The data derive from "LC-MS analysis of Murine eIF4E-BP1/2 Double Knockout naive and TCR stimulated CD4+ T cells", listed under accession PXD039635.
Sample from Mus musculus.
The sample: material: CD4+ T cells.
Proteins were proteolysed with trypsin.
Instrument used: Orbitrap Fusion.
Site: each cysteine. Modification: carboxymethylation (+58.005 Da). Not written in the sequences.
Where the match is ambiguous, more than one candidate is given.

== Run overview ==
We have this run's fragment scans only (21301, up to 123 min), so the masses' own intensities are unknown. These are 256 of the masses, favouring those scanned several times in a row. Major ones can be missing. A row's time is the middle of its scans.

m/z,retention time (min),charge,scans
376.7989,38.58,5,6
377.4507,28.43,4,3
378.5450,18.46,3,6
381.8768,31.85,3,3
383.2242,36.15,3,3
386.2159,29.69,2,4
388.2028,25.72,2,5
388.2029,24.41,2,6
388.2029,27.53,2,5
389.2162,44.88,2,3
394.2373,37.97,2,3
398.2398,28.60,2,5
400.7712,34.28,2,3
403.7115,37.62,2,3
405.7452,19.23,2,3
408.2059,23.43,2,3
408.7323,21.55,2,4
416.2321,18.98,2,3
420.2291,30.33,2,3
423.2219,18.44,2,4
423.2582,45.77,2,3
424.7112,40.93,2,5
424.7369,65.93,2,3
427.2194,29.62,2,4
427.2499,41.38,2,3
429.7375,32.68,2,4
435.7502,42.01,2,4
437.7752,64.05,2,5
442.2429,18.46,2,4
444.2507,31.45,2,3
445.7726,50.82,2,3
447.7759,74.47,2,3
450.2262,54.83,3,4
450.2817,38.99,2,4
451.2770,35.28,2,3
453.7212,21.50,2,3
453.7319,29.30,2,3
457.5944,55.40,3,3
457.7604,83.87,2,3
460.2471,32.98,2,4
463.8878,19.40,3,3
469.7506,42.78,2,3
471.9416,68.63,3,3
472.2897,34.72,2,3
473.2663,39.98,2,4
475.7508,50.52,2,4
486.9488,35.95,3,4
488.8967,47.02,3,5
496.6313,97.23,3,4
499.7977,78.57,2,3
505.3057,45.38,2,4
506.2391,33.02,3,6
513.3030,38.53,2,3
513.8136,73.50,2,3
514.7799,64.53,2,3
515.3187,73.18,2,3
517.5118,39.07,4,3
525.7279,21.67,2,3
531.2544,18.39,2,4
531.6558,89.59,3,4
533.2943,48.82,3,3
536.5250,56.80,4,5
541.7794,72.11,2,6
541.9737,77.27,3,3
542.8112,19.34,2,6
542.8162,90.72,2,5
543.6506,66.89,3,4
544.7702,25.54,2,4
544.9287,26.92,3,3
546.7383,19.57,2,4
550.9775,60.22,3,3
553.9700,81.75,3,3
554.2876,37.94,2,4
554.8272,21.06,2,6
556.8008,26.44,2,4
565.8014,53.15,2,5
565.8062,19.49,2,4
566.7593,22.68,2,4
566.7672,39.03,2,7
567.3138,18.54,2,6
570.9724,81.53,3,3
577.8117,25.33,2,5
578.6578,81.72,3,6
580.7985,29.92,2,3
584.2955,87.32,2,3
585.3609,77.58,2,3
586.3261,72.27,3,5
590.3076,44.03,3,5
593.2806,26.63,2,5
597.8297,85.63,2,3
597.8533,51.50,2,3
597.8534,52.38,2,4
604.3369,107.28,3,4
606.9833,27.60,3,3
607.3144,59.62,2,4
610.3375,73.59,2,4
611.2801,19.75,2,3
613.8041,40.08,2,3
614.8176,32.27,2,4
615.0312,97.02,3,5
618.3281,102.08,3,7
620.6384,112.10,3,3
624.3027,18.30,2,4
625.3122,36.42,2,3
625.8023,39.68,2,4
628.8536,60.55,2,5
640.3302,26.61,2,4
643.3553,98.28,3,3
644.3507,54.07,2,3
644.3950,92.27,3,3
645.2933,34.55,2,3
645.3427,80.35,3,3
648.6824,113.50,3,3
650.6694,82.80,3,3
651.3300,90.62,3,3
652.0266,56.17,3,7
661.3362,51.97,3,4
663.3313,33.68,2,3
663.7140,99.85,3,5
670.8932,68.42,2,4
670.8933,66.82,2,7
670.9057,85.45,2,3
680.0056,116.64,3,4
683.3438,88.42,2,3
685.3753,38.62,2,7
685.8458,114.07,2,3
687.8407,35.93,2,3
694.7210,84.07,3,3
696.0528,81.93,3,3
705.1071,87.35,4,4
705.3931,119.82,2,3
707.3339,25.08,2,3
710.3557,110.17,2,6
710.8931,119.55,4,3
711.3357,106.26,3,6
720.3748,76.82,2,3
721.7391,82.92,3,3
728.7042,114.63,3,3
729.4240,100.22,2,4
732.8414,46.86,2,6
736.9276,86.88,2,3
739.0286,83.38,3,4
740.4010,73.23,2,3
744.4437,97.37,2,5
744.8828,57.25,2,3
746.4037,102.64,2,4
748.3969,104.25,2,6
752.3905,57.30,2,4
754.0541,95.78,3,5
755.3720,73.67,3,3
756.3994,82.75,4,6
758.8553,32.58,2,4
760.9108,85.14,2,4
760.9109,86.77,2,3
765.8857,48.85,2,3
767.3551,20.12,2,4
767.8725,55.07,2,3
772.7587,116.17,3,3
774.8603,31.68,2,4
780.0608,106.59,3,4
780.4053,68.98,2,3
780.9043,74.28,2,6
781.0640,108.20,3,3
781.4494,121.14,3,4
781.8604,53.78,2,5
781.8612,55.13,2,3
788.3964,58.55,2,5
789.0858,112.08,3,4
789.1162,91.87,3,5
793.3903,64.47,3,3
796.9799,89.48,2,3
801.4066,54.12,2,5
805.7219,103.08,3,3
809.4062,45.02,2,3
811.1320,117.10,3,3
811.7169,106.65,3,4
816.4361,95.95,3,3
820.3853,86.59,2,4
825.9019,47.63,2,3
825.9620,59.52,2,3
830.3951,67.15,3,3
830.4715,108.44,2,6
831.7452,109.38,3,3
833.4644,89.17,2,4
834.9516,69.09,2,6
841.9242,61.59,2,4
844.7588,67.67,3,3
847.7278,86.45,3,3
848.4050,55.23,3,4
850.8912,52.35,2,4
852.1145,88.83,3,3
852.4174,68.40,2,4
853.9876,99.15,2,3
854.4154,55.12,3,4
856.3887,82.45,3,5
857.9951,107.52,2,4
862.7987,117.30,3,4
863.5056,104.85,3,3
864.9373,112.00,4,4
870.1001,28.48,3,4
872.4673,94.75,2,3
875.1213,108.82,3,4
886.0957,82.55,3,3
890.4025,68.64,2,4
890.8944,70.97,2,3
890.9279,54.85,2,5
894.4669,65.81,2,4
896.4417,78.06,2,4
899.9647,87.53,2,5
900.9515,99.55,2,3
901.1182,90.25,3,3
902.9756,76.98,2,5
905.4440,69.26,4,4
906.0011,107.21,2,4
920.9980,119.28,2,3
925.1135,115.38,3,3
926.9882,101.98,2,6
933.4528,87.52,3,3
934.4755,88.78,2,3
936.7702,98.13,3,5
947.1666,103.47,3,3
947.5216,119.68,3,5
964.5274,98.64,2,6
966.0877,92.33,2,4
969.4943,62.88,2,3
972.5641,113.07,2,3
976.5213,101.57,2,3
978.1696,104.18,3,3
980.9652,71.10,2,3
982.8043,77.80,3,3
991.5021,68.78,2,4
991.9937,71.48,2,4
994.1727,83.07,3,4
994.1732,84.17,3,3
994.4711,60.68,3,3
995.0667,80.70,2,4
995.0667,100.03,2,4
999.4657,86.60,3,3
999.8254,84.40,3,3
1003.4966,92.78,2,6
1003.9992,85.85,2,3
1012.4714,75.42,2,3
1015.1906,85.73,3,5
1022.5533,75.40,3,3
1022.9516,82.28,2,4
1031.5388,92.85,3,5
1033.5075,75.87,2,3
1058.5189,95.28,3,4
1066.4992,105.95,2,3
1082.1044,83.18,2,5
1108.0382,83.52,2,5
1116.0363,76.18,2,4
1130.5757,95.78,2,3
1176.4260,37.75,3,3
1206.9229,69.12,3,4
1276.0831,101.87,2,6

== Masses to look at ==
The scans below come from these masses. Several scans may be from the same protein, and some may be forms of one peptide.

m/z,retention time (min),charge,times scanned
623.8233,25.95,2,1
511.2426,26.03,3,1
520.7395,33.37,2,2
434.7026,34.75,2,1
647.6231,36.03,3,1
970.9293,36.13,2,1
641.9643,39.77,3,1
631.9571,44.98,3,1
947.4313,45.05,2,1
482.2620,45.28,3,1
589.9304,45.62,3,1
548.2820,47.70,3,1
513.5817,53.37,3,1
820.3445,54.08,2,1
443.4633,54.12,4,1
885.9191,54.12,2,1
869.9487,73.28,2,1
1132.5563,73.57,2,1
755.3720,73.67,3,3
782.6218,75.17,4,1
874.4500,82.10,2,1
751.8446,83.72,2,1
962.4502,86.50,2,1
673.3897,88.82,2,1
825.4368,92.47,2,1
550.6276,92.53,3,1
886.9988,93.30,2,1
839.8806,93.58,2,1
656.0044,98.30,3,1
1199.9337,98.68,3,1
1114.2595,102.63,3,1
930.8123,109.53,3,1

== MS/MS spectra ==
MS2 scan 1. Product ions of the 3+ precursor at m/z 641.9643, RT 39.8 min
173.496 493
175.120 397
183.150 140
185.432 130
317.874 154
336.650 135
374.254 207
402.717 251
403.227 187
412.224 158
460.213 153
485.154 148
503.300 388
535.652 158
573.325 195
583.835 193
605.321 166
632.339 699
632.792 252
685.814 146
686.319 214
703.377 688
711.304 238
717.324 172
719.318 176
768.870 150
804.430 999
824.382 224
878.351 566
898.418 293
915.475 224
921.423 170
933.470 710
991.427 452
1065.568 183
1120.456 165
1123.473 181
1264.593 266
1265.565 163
Interpretation: KMEDGVGCLETAEEAKR
Certainty: confident
Not ruled out: none found
From: Myosin-9 (Myh9, Q8VDD5)
Ions assigned: y(1) (175.12); y(3) (374.25); y(7)^2 (402.72); y(4) (503.30); y(5) (632.34); y(11)^2 (632.79); y(6) (703.38); b(13)^2 (711.30); b(7) (717.32); y(7) (804.43); b(8) (878.35); y(8) (933.47); b(9) (991.43); b(10) (1120.46); y(11) (1264.59)

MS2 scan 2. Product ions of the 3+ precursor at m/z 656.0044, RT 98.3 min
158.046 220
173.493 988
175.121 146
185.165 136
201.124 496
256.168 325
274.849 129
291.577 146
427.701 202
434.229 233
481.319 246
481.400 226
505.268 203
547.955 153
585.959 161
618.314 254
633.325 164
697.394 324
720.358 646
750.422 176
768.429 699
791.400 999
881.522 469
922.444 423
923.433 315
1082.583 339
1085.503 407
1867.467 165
Interpretation: SPISVAAAAIYMASQASAEK
Certainty: probable
Not ruled out: none found
From: Transcription initiation factor IIB (Gtf2b, P62915)
Ions assigned: int(IS) (201.12); int(AAI) (256.17); y(4) (434.23); y(5) (505.27); y(6) (633.33); b(8) (697.39); y(7) (720.36); b(9)-18 (750.42); b(9) (768.43); y(8) (791.40); b(10) (881.52); y(9) (922.44); y(10) (1085.50)

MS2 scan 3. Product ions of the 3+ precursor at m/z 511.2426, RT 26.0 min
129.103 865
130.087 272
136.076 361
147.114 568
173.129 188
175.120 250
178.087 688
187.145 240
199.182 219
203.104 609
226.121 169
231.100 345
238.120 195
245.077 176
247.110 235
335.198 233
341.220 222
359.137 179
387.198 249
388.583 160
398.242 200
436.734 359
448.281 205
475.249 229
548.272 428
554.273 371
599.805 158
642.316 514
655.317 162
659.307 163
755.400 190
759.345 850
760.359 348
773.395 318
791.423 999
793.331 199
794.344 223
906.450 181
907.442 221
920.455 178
Interpretation: DSKSEETLDEGPPK
Certainty: probable
Not ruled out: none found
From: Peptidyl-prolyl cis-trans isomerase FKBP3 (Fkbp3, Q62446)
Ions assigned: y(1)-18 (129.10); y(1)-17 (130.09); y(1) (147.11); y(3) (341.22); y(4) (398.24); y(6) (642.32); y(7) (755.40)

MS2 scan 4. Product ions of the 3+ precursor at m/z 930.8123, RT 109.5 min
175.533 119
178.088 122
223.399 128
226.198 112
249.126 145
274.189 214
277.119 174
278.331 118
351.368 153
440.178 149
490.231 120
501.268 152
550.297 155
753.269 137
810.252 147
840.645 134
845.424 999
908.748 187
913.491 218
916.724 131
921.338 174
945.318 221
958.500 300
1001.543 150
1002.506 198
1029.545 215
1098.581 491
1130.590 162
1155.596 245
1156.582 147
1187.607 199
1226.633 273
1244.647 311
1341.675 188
Interpretation: LLGTIYTAAEEIEAAGGTALPCVVDVR
Certainty: probable
Not ruled out: none found
From: Hydroxysteroid dehydrogenase-like protein 2 (Hsdl2, Q2TPA8)
Ions assigned: y(2) (274.19); y(7) (845.42); y(8) (958.50); y(9) (1029.55); y(10) (1130.59); y(11) (1187.61); y(12)-18 (1226.63); y(12) (1244.65)

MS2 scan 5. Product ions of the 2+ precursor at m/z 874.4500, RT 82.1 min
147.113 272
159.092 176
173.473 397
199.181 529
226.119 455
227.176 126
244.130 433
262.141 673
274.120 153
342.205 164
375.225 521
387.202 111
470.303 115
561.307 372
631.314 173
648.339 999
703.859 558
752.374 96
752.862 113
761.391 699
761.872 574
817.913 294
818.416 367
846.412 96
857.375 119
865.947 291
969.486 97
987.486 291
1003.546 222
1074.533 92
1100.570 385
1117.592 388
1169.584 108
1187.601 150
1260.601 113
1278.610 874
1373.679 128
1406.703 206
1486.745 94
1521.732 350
Interpretation: ILDKCNEIISWLDK
Certainty: confident
Not ruled out: none found
From: Heat shock cognate 71 kDa protein (Hspa8, P63017)
Ions assigned: y(1) (147.11); Imm-W (159.09); a(2) (199.18); b(2) (227.18); y(2)-18 (244.13); y(2) (262.14); int(SW) (274.12); b(3) (342.21); y(3) (375.23); int(ISW) (387.20); b(4) (470.30); y(4) (561.31); b(5) (631.31); y(5) (648.34); y(11)^2 (703.86); y(12)-17^2 (752.86); y(13)^2 (817.91); y(13)^2 M+1 (818.42); b(7)-17 (857.38); p-17^2 (865.95); b(8) (987.49); y(8) (1003.55); b(9) (1100.57); y(9) (1117.59); b(10)-18 (1169.58); b(10) (1187.60); y(10)-18 (1260.60); y(10) (1278.61); b(11) (1373.68); y(11) (1406.70); y(12) (1521.73)

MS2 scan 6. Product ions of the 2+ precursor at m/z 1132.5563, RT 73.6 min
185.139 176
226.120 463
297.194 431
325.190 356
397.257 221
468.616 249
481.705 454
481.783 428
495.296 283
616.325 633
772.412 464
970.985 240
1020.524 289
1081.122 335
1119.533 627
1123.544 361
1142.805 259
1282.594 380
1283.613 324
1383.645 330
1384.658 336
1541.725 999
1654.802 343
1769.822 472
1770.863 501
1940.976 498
Interpretation: GPAVGIDLGTTYSCVGVFQHGK
Certainty: probable
Not ruled out: none found
From: Heat shock cognate 71 kDa protein (Hspa8, P63017)
Ions assigned: b(3) (226.12); a(4) (297.19); b(4) (325.19); b(6) (495.30); y(5) (616.33); y(7) (772.41); y(10) (1119.53); p-18^2 (1123.54); y(11) (1282.59); y(12) (1383.65); y(12) M+1 (1384.66); y(14) (1541.73); y(15) (1654.80); y(16) (1769.82)

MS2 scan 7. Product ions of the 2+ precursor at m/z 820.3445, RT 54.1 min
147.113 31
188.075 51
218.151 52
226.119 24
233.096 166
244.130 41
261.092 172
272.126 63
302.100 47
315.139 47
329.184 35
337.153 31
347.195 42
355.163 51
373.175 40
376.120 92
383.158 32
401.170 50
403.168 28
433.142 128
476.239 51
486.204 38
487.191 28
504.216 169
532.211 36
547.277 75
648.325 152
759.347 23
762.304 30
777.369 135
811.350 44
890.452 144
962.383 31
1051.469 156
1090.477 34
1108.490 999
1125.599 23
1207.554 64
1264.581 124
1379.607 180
Interpretation: MEDGVGCLETAEEAK
Certainty: confident
Not ruled out: none found
From: Myosin-9 (Myh9, Q8VDD5)
Ions assigned: y(1) (147.11); y(2) (218.15); a(2) (233.10); b(2) (261.09); int(DGV) (272.13); int(EDG) (302.10); y(3)-18 (329.18); y(3) (347.20); b(3) (376.12); int(EDGV) (401.17); b(4) (433.14); y(4) (476.24); a(5) (504.22); b(5) (532.21); y(5) (547.28); y(6) (648.33); y(7) (777.37); p-18^2 (811.35); y(8) (890.45); y(9) (1051.47); y(10)-18 (1090.48); y(10) (1108.49); y(11) (1207.55); y(12) (1264.58); y(13) (1379.61)

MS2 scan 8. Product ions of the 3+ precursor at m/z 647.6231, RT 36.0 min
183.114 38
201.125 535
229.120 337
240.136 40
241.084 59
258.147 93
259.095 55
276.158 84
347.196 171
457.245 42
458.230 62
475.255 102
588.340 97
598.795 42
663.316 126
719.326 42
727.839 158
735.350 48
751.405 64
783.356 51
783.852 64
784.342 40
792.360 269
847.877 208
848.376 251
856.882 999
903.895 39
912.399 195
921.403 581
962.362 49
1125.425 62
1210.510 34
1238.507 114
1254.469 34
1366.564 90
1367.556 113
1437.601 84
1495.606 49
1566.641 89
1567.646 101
Interpretation: VEEEEERCQYLQAEK
Certainty: confident
Not ruled out: none found
From: Myosin-9 (Myh9, Q8VDD5)
Ions assigned: a(2) (201.13); b(2) (229.12); int(EE-18) (241.08); y(2)-18 (258.15); int(EE) (259.10); y(2) (276.16); y(3) (347.20); y(4)-18 (457.25); y(4)-17 (458.23); y(4) (475.26); y(5) (588.34); y(9)^2 (598.80); y(10)^2 (663.32); y(11)-17^2 (719.33); y(11)^2 (727.84); y(6) (751.41); y(12)-18^2 (783.36); y(12)-17^2 (783.85); y(12)^2 (792.36); y(13)-18^2 (847.88); y(13)-17^2 (848.38); y(13)^2 (856.88); y(14)-18^2 (912.40); y(14)^2 (921.40)

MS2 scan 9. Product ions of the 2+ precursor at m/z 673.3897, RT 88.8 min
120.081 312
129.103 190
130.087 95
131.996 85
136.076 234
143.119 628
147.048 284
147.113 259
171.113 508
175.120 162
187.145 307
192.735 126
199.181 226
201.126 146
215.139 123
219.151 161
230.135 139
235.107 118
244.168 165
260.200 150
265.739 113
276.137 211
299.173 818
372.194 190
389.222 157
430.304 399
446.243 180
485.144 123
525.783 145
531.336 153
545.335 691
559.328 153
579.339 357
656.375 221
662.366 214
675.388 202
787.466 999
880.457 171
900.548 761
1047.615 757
Interpretation: GIQFLIEN[+0.9840]GLLK
Certainty: confident
Not ruled out: none found
From: Cytohesin-1 (Cyth1, Q9QX11)
Ions assigned: Imm-F (120.08); y(1)-18 (129.10); y(1)-17 (130.09); a(2) (143.12); y(1) (147.11); b(2) (171.11); y(2) (260.20); int(QF) (276.14); b(3) (299.17); int(IQF) (389.22); y(4) (430.30); b(4) (446.24); a(5) (531.34); y(5) (545.34); b(5) (559.33); y(10)-18^2 (579.34); y(6)-18 (656.38); y(7) (787.47); y(8) (900.55); y(9) (1047.62)

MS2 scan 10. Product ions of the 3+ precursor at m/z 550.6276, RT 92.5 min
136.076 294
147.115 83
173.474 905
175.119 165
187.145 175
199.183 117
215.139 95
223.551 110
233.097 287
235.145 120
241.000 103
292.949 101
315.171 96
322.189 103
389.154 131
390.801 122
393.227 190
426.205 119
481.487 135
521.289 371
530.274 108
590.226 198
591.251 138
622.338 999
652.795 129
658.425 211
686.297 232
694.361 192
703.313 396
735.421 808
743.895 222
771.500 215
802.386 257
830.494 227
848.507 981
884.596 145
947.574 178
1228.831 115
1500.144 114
Interpretation: CVQSNIVLLTQAFR
Certainty: confident
Not ruled out: none found
From: Glutaminase kidney isoform, mitochondrial (Gls, D3Z7P3)
Ions assigned: y(1) (175.12); int(LT-28) (187.15); int(LT) (215.14); a(2) (233.10); int(VQS) (315.17); y(2) (322.19); b(3) (389.15); y(3) (393.23); y(4) (521.29); b(5) (590.23); y(5) (622.34); b(6)-17 (686.30); b(6) (703.31); y(6) (735.42); b(7) (802.39); y(7)-18 (830.49); y(7) (848.51); y(8) (947.57)

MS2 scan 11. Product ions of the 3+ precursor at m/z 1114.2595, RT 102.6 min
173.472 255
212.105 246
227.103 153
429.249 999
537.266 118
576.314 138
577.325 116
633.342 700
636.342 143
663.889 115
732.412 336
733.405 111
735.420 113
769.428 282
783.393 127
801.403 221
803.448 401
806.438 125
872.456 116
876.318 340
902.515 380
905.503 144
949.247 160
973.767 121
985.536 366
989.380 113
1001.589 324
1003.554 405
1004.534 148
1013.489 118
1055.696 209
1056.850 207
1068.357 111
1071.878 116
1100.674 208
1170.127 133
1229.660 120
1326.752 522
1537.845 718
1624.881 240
Interpretation: TISSAGPLYLPESSSLLSPNPEVVVAVGFPGAGK
Certainty: probable
Not ruled out: none found
From: Bifunctional polynucleotide phosphatase/kinase (Pnkp, Q9JLV6)
Ions assigned: int(PN) (212.11); int(PE) (227.10); y(5) (429.25); y(6) (576.31); y(7) (633.34); int(PNPEVV) (636.34); y(8) (732.41); y(16)^2 (769.43); y(9) (803.45); b(9)-18 (872.46); y(10) (902.52); b(10)-18 (985.54); y(11) (1001.59); b(10) (1003.55); b(12) (1229.66); y(14) (1326.75); y(16) (1537.85); y(17) (1624.88)

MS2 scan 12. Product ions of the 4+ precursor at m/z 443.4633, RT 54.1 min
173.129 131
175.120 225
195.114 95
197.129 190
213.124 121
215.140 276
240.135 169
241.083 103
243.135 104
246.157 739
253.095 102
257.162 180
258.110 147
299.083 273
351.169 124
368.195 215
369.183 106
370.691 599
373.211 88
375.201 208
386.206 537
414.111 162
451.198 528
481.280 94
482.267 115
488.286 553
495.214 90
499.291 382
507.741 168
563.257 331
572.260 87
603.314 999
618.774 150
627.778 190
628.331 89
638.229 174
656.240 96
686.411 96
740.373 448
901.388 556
Interpretation: KQELEEICHDLEAR
Certainty: confident
Not ruled out: none found
From: Myosin-9 (Myh9, Q8VDD5)
Ions assigned: y(1) (175.12); int(EL-28) (215.14); b(2)-17 (240.14); int(EL) (243.14); y(2) (246.16); int(HD) (253.10); b(2) (257.16); int(QE) (258.11); int(CH) (299.08); b(3)-18 (368.20); b(3)-17 (369.18); y(6)^2 (370.69); y(3) (375.20); b(3) (386.21); int(CHD) (414.11); y(7)^2 (451.20); b(4)-18 (481.28); b(4)-17 (482.27); y(4) (488.29); b(4) (499.29); y(8)^2 (507.74); y(9)-18^2 (563.26); y(9)^2 (572.26); y(5) (603.31); y(10)-18^2 (627.78); b(5) (628.33); y(6) (740.37); y(7) (901.39)

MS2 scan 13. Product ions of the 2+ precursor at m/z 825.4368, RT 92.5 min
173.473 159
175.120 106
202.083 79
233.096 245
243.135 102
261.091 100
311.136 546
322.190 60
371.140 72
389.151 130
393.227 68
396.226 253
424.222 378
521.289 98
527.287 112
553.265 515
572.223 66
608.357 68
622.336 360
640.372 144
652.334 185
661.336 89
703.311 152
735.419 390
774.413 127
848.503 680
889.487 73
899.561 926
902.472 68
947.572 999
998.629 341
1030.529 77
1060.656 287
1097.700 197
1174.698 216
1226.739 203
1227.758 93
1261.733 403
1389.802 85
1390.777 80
The same neutral mass as scan 10, in a different charge state and at about the same time. Recurring here: scan 10's y(1), y(2), y(3), y(4), y(5), y(6), y(7) and y(8).
Interpretation: CVQSNIVLLTQAFR
Certainty: confident
Not ruled out: none found
From: Glutaminase kidney isoform, mitochondrial (Gls, D3Z7P3)
Ions assigned: y(1) (175.12); int(SN) (202.08); a(2) (233.10); b(2) (261.09); y(2) (322.19); b(3)-18 (371.14); b(3) (389.15); y(3) (393.23); y(4) (521.29); y(5) (622.34); b(6) (703.31); y(6) (735.42); y(7) (848.50); y(8) (947.57); y(9) (1060.66); y(10) (1174.70); y(11) (1261.73); y(12) (1389.80)

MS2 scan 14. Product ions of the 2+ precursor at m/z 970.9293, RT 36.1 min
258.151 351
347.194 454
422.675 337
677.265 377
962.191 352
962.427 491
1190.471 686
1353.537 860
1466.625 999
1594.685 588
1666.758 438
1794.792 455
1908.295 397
Interpretation: VEEEEERCQYLQAEK
Certainty: probable
Not ruled out: none found
From: Myosin-9 (Myh9, Q8VDD5)
Ions assigned: y(2)-18 (258.15); y(3) (347.19); b(10)^2 (677.27); p-17^2 (962.43); b(9) (1190.47); b(10) (1353.54); b(11) (1466.63); b(12) (1594.69); b(14) (1794.79)

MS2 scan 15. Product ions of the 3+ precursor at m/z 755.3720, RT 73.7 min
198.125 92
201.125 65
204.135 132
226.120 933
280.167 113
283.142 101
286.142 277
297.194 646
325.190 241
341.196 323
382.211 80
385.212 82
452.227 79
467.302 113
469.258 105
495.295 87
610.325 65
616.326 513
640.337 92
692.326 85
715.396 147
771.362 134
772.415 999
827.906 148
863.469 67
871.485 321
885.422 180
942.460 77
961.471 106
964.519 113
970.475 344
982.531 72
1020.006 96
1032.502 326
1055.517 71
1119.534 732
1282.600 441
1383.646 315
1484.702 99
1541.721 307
The same neutral mass as scan 6, in a different charge state and at about the same time. Shared peaks include that scan's b(4), b(6), y(5), y(7), y(10), y(11), y(12) and y(14).
Interpretation: GPAVGIDLGTTYSCVGVFQHGK
Certainty: confident
Not ruled out: none found
From: Heat shock cognate 71 kDa protein (Hspa8, P63017)
Ions assigned: a(3) (198.13); y(2) (204.14); b(3) (226.12); int(GID) (286.14); a(4) (297.19); b(4) (325.19); y(3) (341.20); b(5) (382.21); int(VGID) (385.21); y(4)-17 (452.23); a(6) (467.30); y(4) (469.26); b(6) (495.30); b(7) (610.33); y(5) (616.33); y(12)^2 (692.33); y(6) (715.40); y(14)^2 (771.36); y(7) (772.42); y(15)^2 (827.91); b(10)-18 (863.47); y(8) (871.49); y(16)^2 (885.42); y(18)-18^2 (961.47); b(11)-18 (964.52); y(18)^2 (970.48); b(11) (982.53); y(19)^2 (1020.01); y(9) (1032.50); y(20)^2 (1055.52); y(10) (1119.53); y(11) (1282.60); y(12) (1383.65); y(13) (1484.70); y(14) (1541.72)

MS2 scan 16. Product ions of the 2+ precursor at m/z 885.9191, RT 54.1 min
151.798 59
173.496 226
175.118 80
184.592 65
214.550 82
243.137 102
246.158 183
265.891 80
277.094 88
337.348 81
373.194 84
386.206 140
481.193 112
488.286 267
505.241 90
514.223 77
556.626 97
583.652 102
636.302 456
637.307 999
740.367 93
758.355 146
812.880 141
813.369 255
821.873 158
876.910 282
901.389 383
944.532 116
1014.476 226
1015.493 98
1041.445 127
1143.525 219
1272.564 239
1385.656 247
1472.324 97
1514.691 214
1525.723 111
Same neutral mass as scan 12, in a different charge state and at about the same time. The peaks in common include scan 12's b(3), y(1), y(2), y(4), y(6) and y(7).
Interpretation: KQELEEICHDLEAR
Certainty: confident
Not ruled out: none found
From: Myosin-9 (Myh9, Q8VDD5)
Ions assigned: y(1) (175.12); int(EL) (243.14); y(2) (246.16); b(3) (386.21); y(4) (488.29); y(6) (740.37); y(13)-18^2 (812.88); y(13)-17^2 (813.37); y(13)^2 (821.87); y(7) (901.39); y(8) (1014.48); y(9) (1143.53); y(10) (1272.56); y(11) (1385.66); y(12) (1514.69)

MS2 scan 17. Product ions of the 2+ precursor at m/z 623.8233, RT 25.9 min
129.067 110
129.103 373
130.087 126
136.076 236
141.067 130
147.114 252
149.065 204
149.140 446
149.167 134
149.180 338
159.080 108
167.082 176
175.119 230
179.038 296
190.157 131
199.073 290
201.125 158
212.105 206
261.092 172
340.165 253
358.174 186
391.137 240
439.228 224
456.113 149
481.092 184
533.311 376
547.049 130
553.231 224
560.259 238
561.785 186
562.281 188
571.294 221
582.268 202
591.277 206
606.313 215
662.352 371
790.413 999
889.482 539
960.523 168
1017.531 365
Interpretation: GTAGAVQEGSITR
Certainty: confident
Not ruled out: none found
From: Nuclear receptor corepressor 1 (Ncor1, Q60974)
Ions assigned: int(AG) (129.07); b(2)-18 (141.07); b(2) (159.08); y(1) (175.12); int(SI) (201.13); b(3)-18 (212.11); b(5)-18 (340.17); b(5) (358.17); b(6)-18 (439.23); y(5) (533.31); y(6) (662.35); y(7) (790.41); y(8) (889.48); y(9) (960.52); y(10) (1017.53)

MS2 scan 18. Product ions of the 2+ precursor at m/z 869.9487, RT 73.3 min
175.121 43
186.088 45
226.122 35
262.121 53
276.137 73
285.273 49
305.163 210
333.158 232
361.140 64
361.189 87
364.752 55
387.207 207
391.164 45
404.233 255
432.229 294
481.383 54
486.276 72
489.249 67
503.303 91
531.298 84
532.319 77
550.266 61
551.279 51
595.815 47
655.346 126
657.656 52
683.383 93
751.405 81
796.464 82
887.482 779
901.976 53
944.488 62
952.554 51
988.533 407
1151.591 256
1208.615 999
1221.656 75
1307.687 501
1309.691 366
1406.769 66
Interpretation: AGGFVVGYTPSGNPIFR
Certainty: confident
Not ruled out: none found
From: Exportin-5 (Xpo5, Q924C1)
Ions assigned: y(1) (175.12); b(3) (186.09); int(GGF) (262.12); y(2)-17 (305.16); b(4) (333.16); int(GGFV) (361.19); a(5) (404.23); b(5) (432.23); a(6) (503.30); b(6) (531.30); y(11)-18^2 (595.82); y(8) (887.48); y(9) (988.53); y(10) (1151.59); y(11) (1208.62); y(12) (1307.69); y(13) (1406.77)

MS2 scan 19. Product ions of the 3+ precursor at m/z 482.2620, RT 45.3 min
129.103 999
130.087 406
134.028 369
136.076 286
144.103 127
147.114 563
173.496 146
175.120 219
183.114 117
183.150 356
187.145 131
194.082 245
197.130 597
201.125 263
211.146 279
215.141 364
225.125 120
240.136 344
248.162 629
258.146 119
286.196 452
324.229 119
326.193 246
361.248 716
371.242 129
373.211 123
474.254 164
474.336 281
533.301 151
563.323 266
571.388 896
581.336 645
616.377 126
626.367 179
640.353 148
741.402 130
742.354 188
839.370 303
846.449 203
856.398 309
Interpretation: ELEKVCNPIITK
Certainty: confident
Not ruled out: none found
From: Heat shock cognate 71 kDa protein (Hspa8, P63017)
Ions assigned: y(1)-18 (129.10); y(1)-17 (130.09); y(1) (147.11); int(PI-28) (183.15); int(PI) (211.15); a(2) (215.14); b(2)-18 (225.13); int(EK-18) (240.14); y(2) (248.16); int(EK) (258.15); y(5)^2 (286.20); int(PII) (324.23); y(3) (361.25); y(4) (474.34); y(5) (571.39); b(5)-18 (581.34); b(6)-18 (742.35); y(7) (846.45); b(7)-18 (856.40)

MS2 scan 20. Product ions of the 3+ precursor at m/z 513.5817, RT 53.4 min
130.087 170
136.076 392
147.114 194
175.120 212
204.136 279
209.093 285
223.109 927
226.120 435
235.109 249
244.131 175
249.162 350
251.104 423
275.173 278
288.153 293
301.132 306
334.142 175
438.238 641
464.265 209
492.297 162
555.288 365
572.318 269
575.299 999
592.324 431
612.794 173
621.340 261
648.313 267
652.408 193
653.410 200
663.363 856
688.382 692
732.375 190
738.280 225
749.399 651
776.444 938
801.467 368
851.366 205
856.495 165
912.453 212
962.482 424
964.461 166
Interpretation: DKADFCIIHYAGK
Certainty: confident
Not ruled out: none found
From: Myosin-9 (Myh9, Q8VDD5) (or a close relative)
Ions assigned: y(1)-17 (130.09); Imm-Y (136.08); y(1) (147.11); y(2) (204.14); b(2)-18 (226.12); int(YA) (235.11); b(2) (244.13); y(3) (275.17); y(5)^2 (288.15); int(HY) (301.13); int(ADF) (334.14); y(4) (438.24); y(5) (575.30); y(10)^2 (612.79); y(11)^2 (648.31); y(6) (688.38); b(6) (738.28); y(7) (801.47); b(7) (851.37); y(8) (962.48)

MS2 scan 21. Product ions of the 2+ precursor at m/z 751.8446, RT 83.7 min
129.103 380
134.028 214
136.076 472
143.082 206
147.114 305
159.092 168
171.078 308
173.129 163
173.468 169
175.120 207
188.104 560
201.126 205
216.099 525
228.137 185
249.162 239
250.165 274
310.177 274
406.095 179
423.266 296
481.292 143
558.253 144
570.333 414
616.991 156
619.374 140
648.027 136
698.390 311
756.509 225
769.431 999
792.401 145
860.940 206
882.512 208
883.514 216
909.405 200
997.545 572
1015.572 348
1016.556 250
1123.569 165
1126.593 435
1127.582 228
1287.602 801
Interpretation: NTCEDIAQFLYK
Certainty: confident
Not ruled out: none found
From: Cytohesin-1 (Cyth1, Q9QX11)
Ions assigned: y(1)-18 (129.10); Imm-Y (136.08); y(1) (147.11); a(2) (188.10); b(2) (216.10); y(2) (310.18); int(CED) (406.10); y(3) (423.27); y(4) (570.33); y(5) (698.39); y(6) (769.43); y(7) (882.51); y(7) M+1 (883.51); y(8) (997.55); y(9) (1126.59); y(10) (1287.60)

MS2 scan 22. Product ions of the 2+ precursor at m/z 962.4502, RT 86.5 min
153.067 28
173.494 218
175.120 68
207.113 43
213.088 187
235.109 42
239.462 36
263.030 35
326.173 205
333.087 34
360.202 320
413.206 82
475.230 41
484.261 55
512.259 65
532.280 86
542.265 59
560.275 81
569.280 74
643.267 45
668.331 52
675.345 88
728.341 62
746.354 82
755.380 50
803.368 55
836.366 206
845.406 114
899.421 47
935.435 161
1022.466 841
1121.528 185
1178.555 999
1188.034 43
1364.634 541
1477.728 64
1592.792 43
Interpretation: FSPDLWGVSVCTVDGQR
Certainty: confident
Not ruled out: none found
From: Glutaminase kidney isoform, mitochondrial (Gls, D3Z7P3)
Ions assigned: y(1) (175.12); a(2) (207.11); int(PD) (213.09); b(2) (235.11); int(PDL) (326.17); y(3) (360.20); int(SPDL) (413.21); y(4) (475.23); a(5) (532.28); b(5)-18 (542.27); b(5) (560.28); y(6) (675.35); b(6)-18 (728.34); b(6) (746.35); b(7) (803.37); y(7) (836.37); y(15)^2 (845.41); y(8) (935.44); y(9) (1022.47); y(10) (1121.53); y(11) (1178.56); y(12) (1364.63); y(13) (1477.73)

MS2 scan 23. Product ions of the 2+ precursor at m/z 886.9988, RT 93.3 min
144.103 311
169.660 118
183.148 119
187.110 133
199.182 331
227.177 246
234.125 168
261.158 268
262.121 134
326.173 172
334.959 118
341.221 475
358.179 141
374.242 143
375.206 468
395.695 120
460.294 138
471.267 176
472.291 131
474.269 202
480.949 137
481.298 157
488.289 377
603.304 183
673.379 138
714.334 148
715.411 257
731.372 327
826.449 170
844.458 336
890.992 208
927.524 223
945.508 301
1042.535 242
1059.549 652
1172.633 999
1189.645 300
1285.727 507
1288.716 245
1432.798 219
Interpretation: ILNFLLNTLQENVNK
Certainty: confident
Not ruled out: none found
From: Exportin-5 (Xpo5, Q924C1)
Ions assigned: a(2) (199.18); b(2) (227.18); int(NF-28) (234.13); y(2) (261.16); int(NF) (262.12); b(3) (341.22); int(LNF) (375.21); a(4) (460.29); b(4)-17 (471.27); y(4) (474.27); b(4) (488.29); y(6) (731.37); y(7)-18 (826.45); y(7) (844.46); y(8) (945.51); y(9)-17 (1042.54); y(9) (1059.55); y(10) (1172.63); y(11) (1285.73); y(12) (1432.80)

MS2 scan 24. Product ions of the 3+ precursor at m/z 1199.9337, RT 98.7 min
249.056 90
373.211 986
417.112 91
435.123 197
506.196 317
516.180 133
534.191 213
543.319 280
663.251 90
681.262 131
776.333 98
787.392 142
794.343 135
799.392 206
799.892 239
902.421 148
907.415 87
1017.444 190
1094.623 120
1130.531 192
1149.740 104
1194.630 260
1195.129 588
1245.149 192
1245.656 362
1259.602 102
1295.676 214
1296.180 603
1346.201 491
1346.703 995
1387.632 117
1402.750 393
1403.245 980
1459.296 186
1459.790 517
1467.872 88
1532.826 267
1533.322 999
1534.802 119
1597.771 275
Interpretation: CSEGVFLLTTTPRPVIVEPLEQLDDEDGLPEK
Certainty: confident
Not ruled out: none found
From: Splicing factor, proline- and glutamine-rich (Sfpq, Q8VIJ6)
Ions assigned: b(2) (249.06); y(3) (373.21); b(4)-18 (417.11); b(4) (435.12); a(5) (506.20); b(5)-18 (516.18); b(5) (534.19); y(5) (543.32); b(6)-18 (663.25); b(6) (681.26); b(7)-18 (776.33); y(7) (787.39); b(7) (794.34); y(14)^2 (799.39); y(14)^2 M+1 (799.89); y(8) (902.42); y(9) (1017.44); y(10) (1130.53); y(21)^2 (1194.63); y(21)^2 M+1 (1195.13); y(22)^2 (1245.15); y(22)^2 M+1 (1245.66); y(23)^2 (1295.68); y(23)^2 M+1 (1296.18); y(24)^2 (1346.20); y(24)^2 M+1 (1346.70); y(12) (1387.63); y(25)^2 (1402.75); y(25)^2 M+1 (1403.25); y(26)^2 (1459.30); y(26)^2 M+1 (1459.79); y(27)^2 (1532.83); y(14) (1597.77)

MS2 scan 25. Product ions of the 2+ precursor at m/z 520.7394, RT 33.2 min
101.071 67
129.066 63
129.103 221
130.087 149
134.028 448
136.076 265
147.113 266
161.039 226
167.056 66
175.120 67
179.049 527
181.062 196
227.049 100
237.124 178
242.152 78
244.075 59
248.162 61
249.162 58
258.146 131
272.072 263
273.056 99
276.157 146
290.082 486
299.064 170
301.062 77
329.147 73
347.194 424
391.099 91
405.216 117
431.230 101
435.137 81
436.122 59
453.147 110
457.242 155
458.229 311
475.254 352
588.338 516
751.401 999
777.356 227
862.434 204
Compared with scan 8, the neutral mass is about 900.38 Da lighter. Shared peaks include scan 8's y(2), y(3), y(4), y(5) and y(6).
Interpretation: CQYLQAEK
Certainty: confident
Not ruled out: none found
From: Myosin-9 (Myh9, Q8VDD5)
Ions assigned: Imm-Q (101.07); y(1)-18 (129.10); y(1)-17 (130.09); a(1) (134.03); Imm-Y (136.08); y(1) (147.11); int(LQ) (242.15); y(2)-18 (258.15); b(2)-18 (272.07); b(2)-17 (273.06); y(2) (276.16); b(2) (290.08); int(QAE) (329.15); y(3) (347.19); int(QYL) (405.22); y(7)-18^2 (431.23); b(3)-18 (435.14); b(3)-17 (436.12); b(3) (453.15); y(4)-18 (457.24); y(4)-17 (458.23); y(4) (475.25); y(5) (588.34); y(6) (751.40); y(7)-17 (862.43)

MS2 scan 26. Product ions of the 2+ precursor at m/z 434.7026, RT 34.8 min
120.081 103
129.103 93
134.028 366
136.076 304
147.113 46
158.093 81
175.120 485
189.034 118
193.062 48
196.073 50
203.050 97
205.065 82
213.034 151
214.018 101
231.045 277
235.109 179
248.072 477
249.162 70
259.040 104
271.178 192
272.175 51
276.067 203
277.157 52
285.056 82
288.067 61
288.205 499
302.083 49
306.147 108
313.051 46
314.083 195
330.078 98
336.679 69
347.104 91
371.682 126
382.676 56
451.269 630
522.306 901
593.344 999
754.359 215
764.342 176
Interpretation: NCAAYLR
Certainty: confident
Not ruled out: none found
From: Myosin-9 (Myh9, Q8VDD5)
Ions assigned: Imm-Y (136.08); y(1)-17 (158.09); y(1) (175.12); int(AY) (235.11); a(2) (248.07); int(YL-28) (249.16); b(2)-17 (259.04); y(2)-17 (271.18); b(2) (276.07); int(YL) (277.16); y(2) (288.21); int(AAY) (306.15); b(3)-17 (330.08); b(3) (347.10); y(3) (451.27); y(4) (522.31); y(5) (593.34); y(6) (754.36)

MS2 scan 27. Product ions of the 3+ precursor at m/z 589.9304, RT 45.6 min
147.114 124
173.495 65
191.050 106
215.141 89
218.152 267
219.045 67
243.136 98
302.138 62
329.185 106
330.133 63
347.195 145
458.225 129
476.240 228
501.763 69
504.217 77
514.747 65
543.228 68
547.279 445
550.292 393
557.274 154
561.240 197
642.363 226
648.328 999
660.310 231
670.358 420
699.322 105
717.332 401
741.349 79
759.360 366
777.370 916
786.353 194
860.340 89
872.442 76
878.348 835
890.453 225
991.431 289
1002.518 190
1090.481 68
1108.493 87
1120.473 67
Against scan 7, the neutral mass is about 128.09 Da heavier. The peaks in common include scan 7's y(2), y(3), y(4), y(5), y(6), y(7), y(8) and y(10). Moved by the same mass: scan 7's b(3) to 504.22 (b(4) here), b(4) to 561.24 (b(5) here), b(5) to 660.31 (b(6) here).
Interpretation: KMEDGVGCLETAEEAK
Certainty: confident
Not ruled out: none found
From: Myosin-9 (Myh9, Q8VDD5)
Ions assigned: y(1) (147.11); int(GC-28) (191.05); int(LE-28) (215.14); y(2) (218.15); int(GC) (219.05); int(LE) (243.14); int(ETA) (302.14); y(3)-18 (329.19); int(AEE) (330.13); y(3) (347.20); y(4)-18 (458.23); y(4) (476.24); b(4) (504.22); b(5)-18 (543.23); y(5) (547.28); b(5) (561.24); y(6) (648.33); b(6) (660.31); b(7)-18 (699.32); b(7) (717.33); y(7)-18 (759.36); y(7) (777.37); b(8)-18 (860.34); y(8)-18 (872.44); b(8) (878.35); y(8) (890.45); b(9) (991.43); y(10)-18 (1090.48); y(10) (1108.49); b(10) (1120.47)

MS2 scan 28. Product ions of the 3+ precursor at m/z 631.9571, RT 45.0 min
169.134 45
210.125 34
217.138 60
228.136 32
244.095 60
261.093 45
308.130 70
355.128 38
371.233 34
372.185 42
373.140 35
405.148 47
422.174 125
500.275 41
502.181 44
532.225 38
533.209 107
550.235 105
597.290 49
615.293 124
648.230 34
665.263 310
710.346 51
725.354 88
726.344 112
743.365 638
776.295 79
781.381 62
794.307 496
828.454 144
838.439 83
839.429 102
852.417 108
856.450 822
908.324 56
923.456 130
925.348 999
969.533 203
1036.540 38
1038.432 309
Interpretation: KLEEDQIIMEDQNCK
Certainty: confident
Not ruled out: none found
From: Myosin-9 (Myh9, Q8VDD5)
Ions assigned: int(DQ) (244.10); int(ME) (261.09); y(2) (308.13); int(EDQ-18) (355.13); b(3) (371.23); b(6)^2 (372.19); int(EDQ) (373.14); y(3)-17 (405.15); y(3) (422.17); b(4) (500.28); int(EEDQ) (502.18); y(4)-18 (532.23); y(4)-17 (533.21); y(4) (550.24); b(5)-18 (597.29); y(5)-17 (648.23); y(5) (665.26); b(6)-18 (725.35); b(6)-17 (726.34); b(6) (743.37); y(6)-18 (776.30); y(6) (794.31); a(7) (828.45); b(7)-18 (838.44); b(7)-17 (839.43); b(7) (856.45); y(7)-17 (908.32); y(7) (925.35); b(8) (969.53); y(8) (1038.43)

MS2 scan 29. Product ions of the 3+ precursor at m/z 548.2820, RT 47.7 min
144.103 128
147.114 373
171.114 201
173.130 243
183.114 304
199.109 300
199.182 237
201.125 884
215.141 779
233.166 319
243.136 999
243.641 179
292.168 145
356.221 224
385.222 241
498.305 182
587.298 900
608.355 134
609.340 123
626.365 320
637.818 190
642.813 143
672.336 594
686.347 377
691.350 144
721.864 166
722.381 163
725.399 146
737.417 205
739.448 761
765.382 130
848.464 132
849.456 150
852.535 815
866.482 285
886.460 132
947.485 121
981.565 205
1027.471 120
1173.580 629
Interpretation: ISAPTPEEKEDWIK
Certainty: confident
Not ruled out: none found
From: Cytohesin-1 (Cyth1, Q9QX11)
Ions assigned: y(1) (147.11); a(2) (173.13); b(2)-18 (183.11); b(2) (201.13); y(9)^2 (587.30); y(10)^2 (637.82); y(5)-18 (672.34); y(11)^2 (686.35); y(12)^2 (721.86); y(13)^2 (765.38); y(7) (947.49); y(9) (1173.58)

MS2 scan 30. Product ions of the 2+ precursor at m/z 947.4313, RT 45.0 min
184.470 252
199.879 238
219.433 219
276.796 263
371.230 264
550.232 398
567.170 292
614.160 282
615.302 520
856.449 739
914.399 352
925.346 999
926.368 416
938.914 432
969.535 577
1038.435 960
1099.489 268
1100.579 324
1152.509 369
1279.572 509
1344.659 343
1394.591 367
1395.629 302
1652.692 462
Same neutral mass as scan 28, at another charge and at about the same time. Recurring here: scan 28's b(3), b(7), b(8), y(4), y(7) and y(8).
Interpretation: KLEEDQIIMEDQNCK
Certainty: confident
Not ruled out: none found
From: Myosin-9 (Myh9, Q8VDD5)
Ions assigned: b(3) (371.23); y(4) (550.23); b(5) (615.30); b(7) (856.45); y(7) (925.35); p-17^2 (938.91); b(8) (969.54); y(8) (1038.44); b(9) (1100.58); y(10) (1279.57); b(11) (1344.66); y(11) (1394.59); y(13) (1652.69)

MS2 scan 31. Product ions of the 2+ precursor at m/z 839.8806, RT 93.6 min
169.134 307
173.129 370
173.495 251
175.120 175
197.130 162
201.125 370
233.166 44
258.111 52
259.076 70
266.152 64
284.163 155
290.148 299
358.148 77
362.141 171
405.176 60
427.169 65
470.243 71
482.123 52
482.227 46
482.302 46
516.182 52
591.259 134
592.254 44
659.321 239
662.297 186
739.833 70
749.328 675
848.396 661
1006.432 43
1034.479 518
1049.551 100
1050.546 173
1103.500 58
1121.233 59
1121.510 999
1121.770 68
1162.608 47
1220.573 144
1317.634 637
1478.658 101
Interpretation: SLCPVSWVSAWDDR
Certainty: confident
Not ruled out: none found
From: Cytochrome c oxidase subunit 6B1 (Cox6b1, P56391)
Ions assigned: int(PV-28) (169.13); a(2) (173.13); y(1) (175.12); int(PV) (197.13); b(2) (201.13); int(CP) (259.08); int(PVS-18) (266.15); int(PVS) (284.16); y(2) (290.15); int(CPV) (358.15); b(3) (362.14); y(3) (405.18); int(PVSW) (470.24); y(4) (591.26); y(11)^2 (659.32); y(5) (662.30); y(12)^2 (739.83); y(6) (749.33); y(7) (848.40); y(8) (1034.48); y(9)-18 (1103.50); y(9) (1121.51); y(10) (1220.57); y(11) (1317.63); y(12) (1478.66)

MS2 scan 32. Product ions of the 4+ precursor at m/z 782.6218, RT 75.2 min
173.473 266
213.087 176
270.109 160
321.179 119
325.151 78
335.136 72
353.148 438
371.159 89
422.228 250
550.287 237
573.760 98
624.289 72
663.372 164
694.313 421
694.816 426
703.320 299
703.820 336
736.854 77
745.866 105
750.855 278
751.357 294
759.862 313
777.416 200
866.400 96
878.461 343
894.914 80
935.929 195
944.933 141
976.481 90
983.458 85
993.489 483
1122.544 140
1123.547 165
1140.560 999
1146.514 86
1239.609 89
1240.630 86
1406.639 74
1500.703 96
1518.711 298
Interpretation: KGDVVHCWYTGTLPDGTVFDTNIQTSSK
Certainty: confident
Not ruled out: none found
From: Peptidyl-prolyl cis-trans isomerase FKBP3 (Fkbp3, Q62446)
Ions assigned: int(PD) (213.09); int(PDG) (270.11); y(3) (321.18); int(PDGT) (371.16); y(4) (422.23); y(5) (550.29); b(9)^2 (573.76); b(10)^2 (624.29); y(6) (663.37); b(12)-18^2 (694.31); b(12)-18^2 M+1 (694.82); b(12)^2 (703.32); b(12)^2 M+1 (703.82); b(13)-18^2 (750.86); b(13)-18^2 M+1 (751.36); b(13)^2 (759.86); y(7) (777.42); y(8) (878.46); b(17)-18^2 (935.93); b(17)^2 (944.93); y(9) (993.49); y(10)-18 (1122.54); y(10)-18 M+1 (1123.55); y(10) (1140.56); b(9) (1146.51); b(13)-18 (1500.70); b(13) (1518.71)

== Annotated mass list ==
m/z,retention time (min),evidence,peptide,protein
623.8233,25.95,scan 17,GTAGAVQEGSITR,Ncor1
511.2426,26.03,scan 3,DSKSEETLDEGPPK,Fkbp3
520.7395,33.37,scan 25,CQYLQAEK,Myh9
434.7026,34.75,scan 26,NCAAYLR,Myh9
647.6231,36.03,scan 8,VEEEEERCQYLQAEK,Myh9
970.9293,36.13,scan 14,VEEEEERCQYLQAEK,Myh9
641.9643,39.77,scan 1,KMEDGVGCLETAEEAKR,Myh9
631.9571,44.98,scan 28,KLEEDQIIMEDQNCK,Myh9
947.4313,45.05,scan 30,KLEEDQIIMEDQNCK,Myh9
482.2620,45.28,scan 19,ELEKVCNPIITK,Hspa8
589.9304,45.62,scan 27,KMEDGVGCLETAEEAK,Myh9
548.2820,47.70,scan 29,ISAPTPEEKEDWIK,Cyth1
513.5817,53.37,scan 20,DKADFCIIHYAGK,Myh9 (or a close relative)
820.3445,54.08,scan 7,MEDGVGCLETAEEAK,Myh9
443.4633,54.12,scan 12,KQELEEICHDLEAR,Myh9
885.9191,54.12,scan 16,KQELEEICHDLEAR,Myh9
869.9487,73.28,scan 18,AGGFVVGYTPSGNPIFR,Xpo5
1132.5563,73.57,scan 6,GPAVGIDLGTTYSCVGVFQHGK,Hspa8
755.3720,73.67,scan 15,GPAVGIDLGTTYSCVGVFQHGK,Hspa8
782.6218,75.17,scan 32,KGDVVHCWYTGTLPDGTVFDTNIQTSSK,Fkbp3
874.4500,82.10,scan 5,ILDKCNEIISWLDK,Hspa8
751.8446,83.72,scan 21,NTCEDIAQFLYK,Cyth1
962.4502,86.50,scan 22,FSPDLWGVSVCTVDGQR,Gls
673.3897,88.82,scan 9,GIQFLIEN[+0.9840]GLLK,Cyth1
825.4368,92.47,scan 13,CVQSNIVLLTQAFR,Gls
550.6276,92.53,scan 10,CVQSNIVLLTQAFR,Gls
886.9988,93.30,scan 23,ILNFLLNTLQENVNK,Xpo5
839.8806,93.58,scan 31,SLCPVSWVSAWDDR,Cox6b1
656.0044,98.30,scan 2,SPISVAAAAIYMASQASAEK,Gtf2b
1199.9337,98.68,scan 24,CSEGVFLLTTTPRPVIVEPLEQLDDEDGLPEK,Sfpq
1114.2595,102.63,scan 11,TISSAGPLYLPESSSLLSPNPEVVVAVGFPGAGK,Pnkp
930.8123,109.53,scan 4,LLGTIYTAAEEIEAAGGTALPCVVDVR,Hsdl2

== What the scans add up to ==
- Scans 1, 7, 8, 12, 14, 16, 20, 25, 26, 27, 28 and 30: 9 peptides of Myosin-9 (Myh9, Q8VDD5). These scans cover residues 564-576, 815-821, 910-938, 975-989 and 1372-1388 of its 1960 residues. 1 of the peptides could also come from a close relative.
- Scans 3 and 32: 2 peptides of Peptidyl-prolyl cis-trans isomerase FKBP3 (Fkbp3, Q62446). These scans cover residues 97-110 and 127-154 of its 224 residues.
- Scans 5, 6, 15 and 19: 3 peptides of Heat shock cognate 71 kDa protein (Hspa8, P63017). These scans cover residues 4-25, 570-583 and 598-609 of its 646 residues.
- Scans 9, 21 and 29: 3 peptides of Cytohesin-1 (Cyth1, Q9QX11). These scans cover residues 80-103 and 357-370 of its 398 residues.
- Scans 10, 13 and 22: 2 peptides of Glutaminase kidney isoform, mitochondrial (Gls, D3Z7P3). These scans cover residues 208-221 and 261-277 of its 674 residues.
- Scans 18 and 23: 2 peptides of Exportin-5 (Xpo5, Q924C1). These scans cover residues 189-203 and 746-762 of its 1204 residues.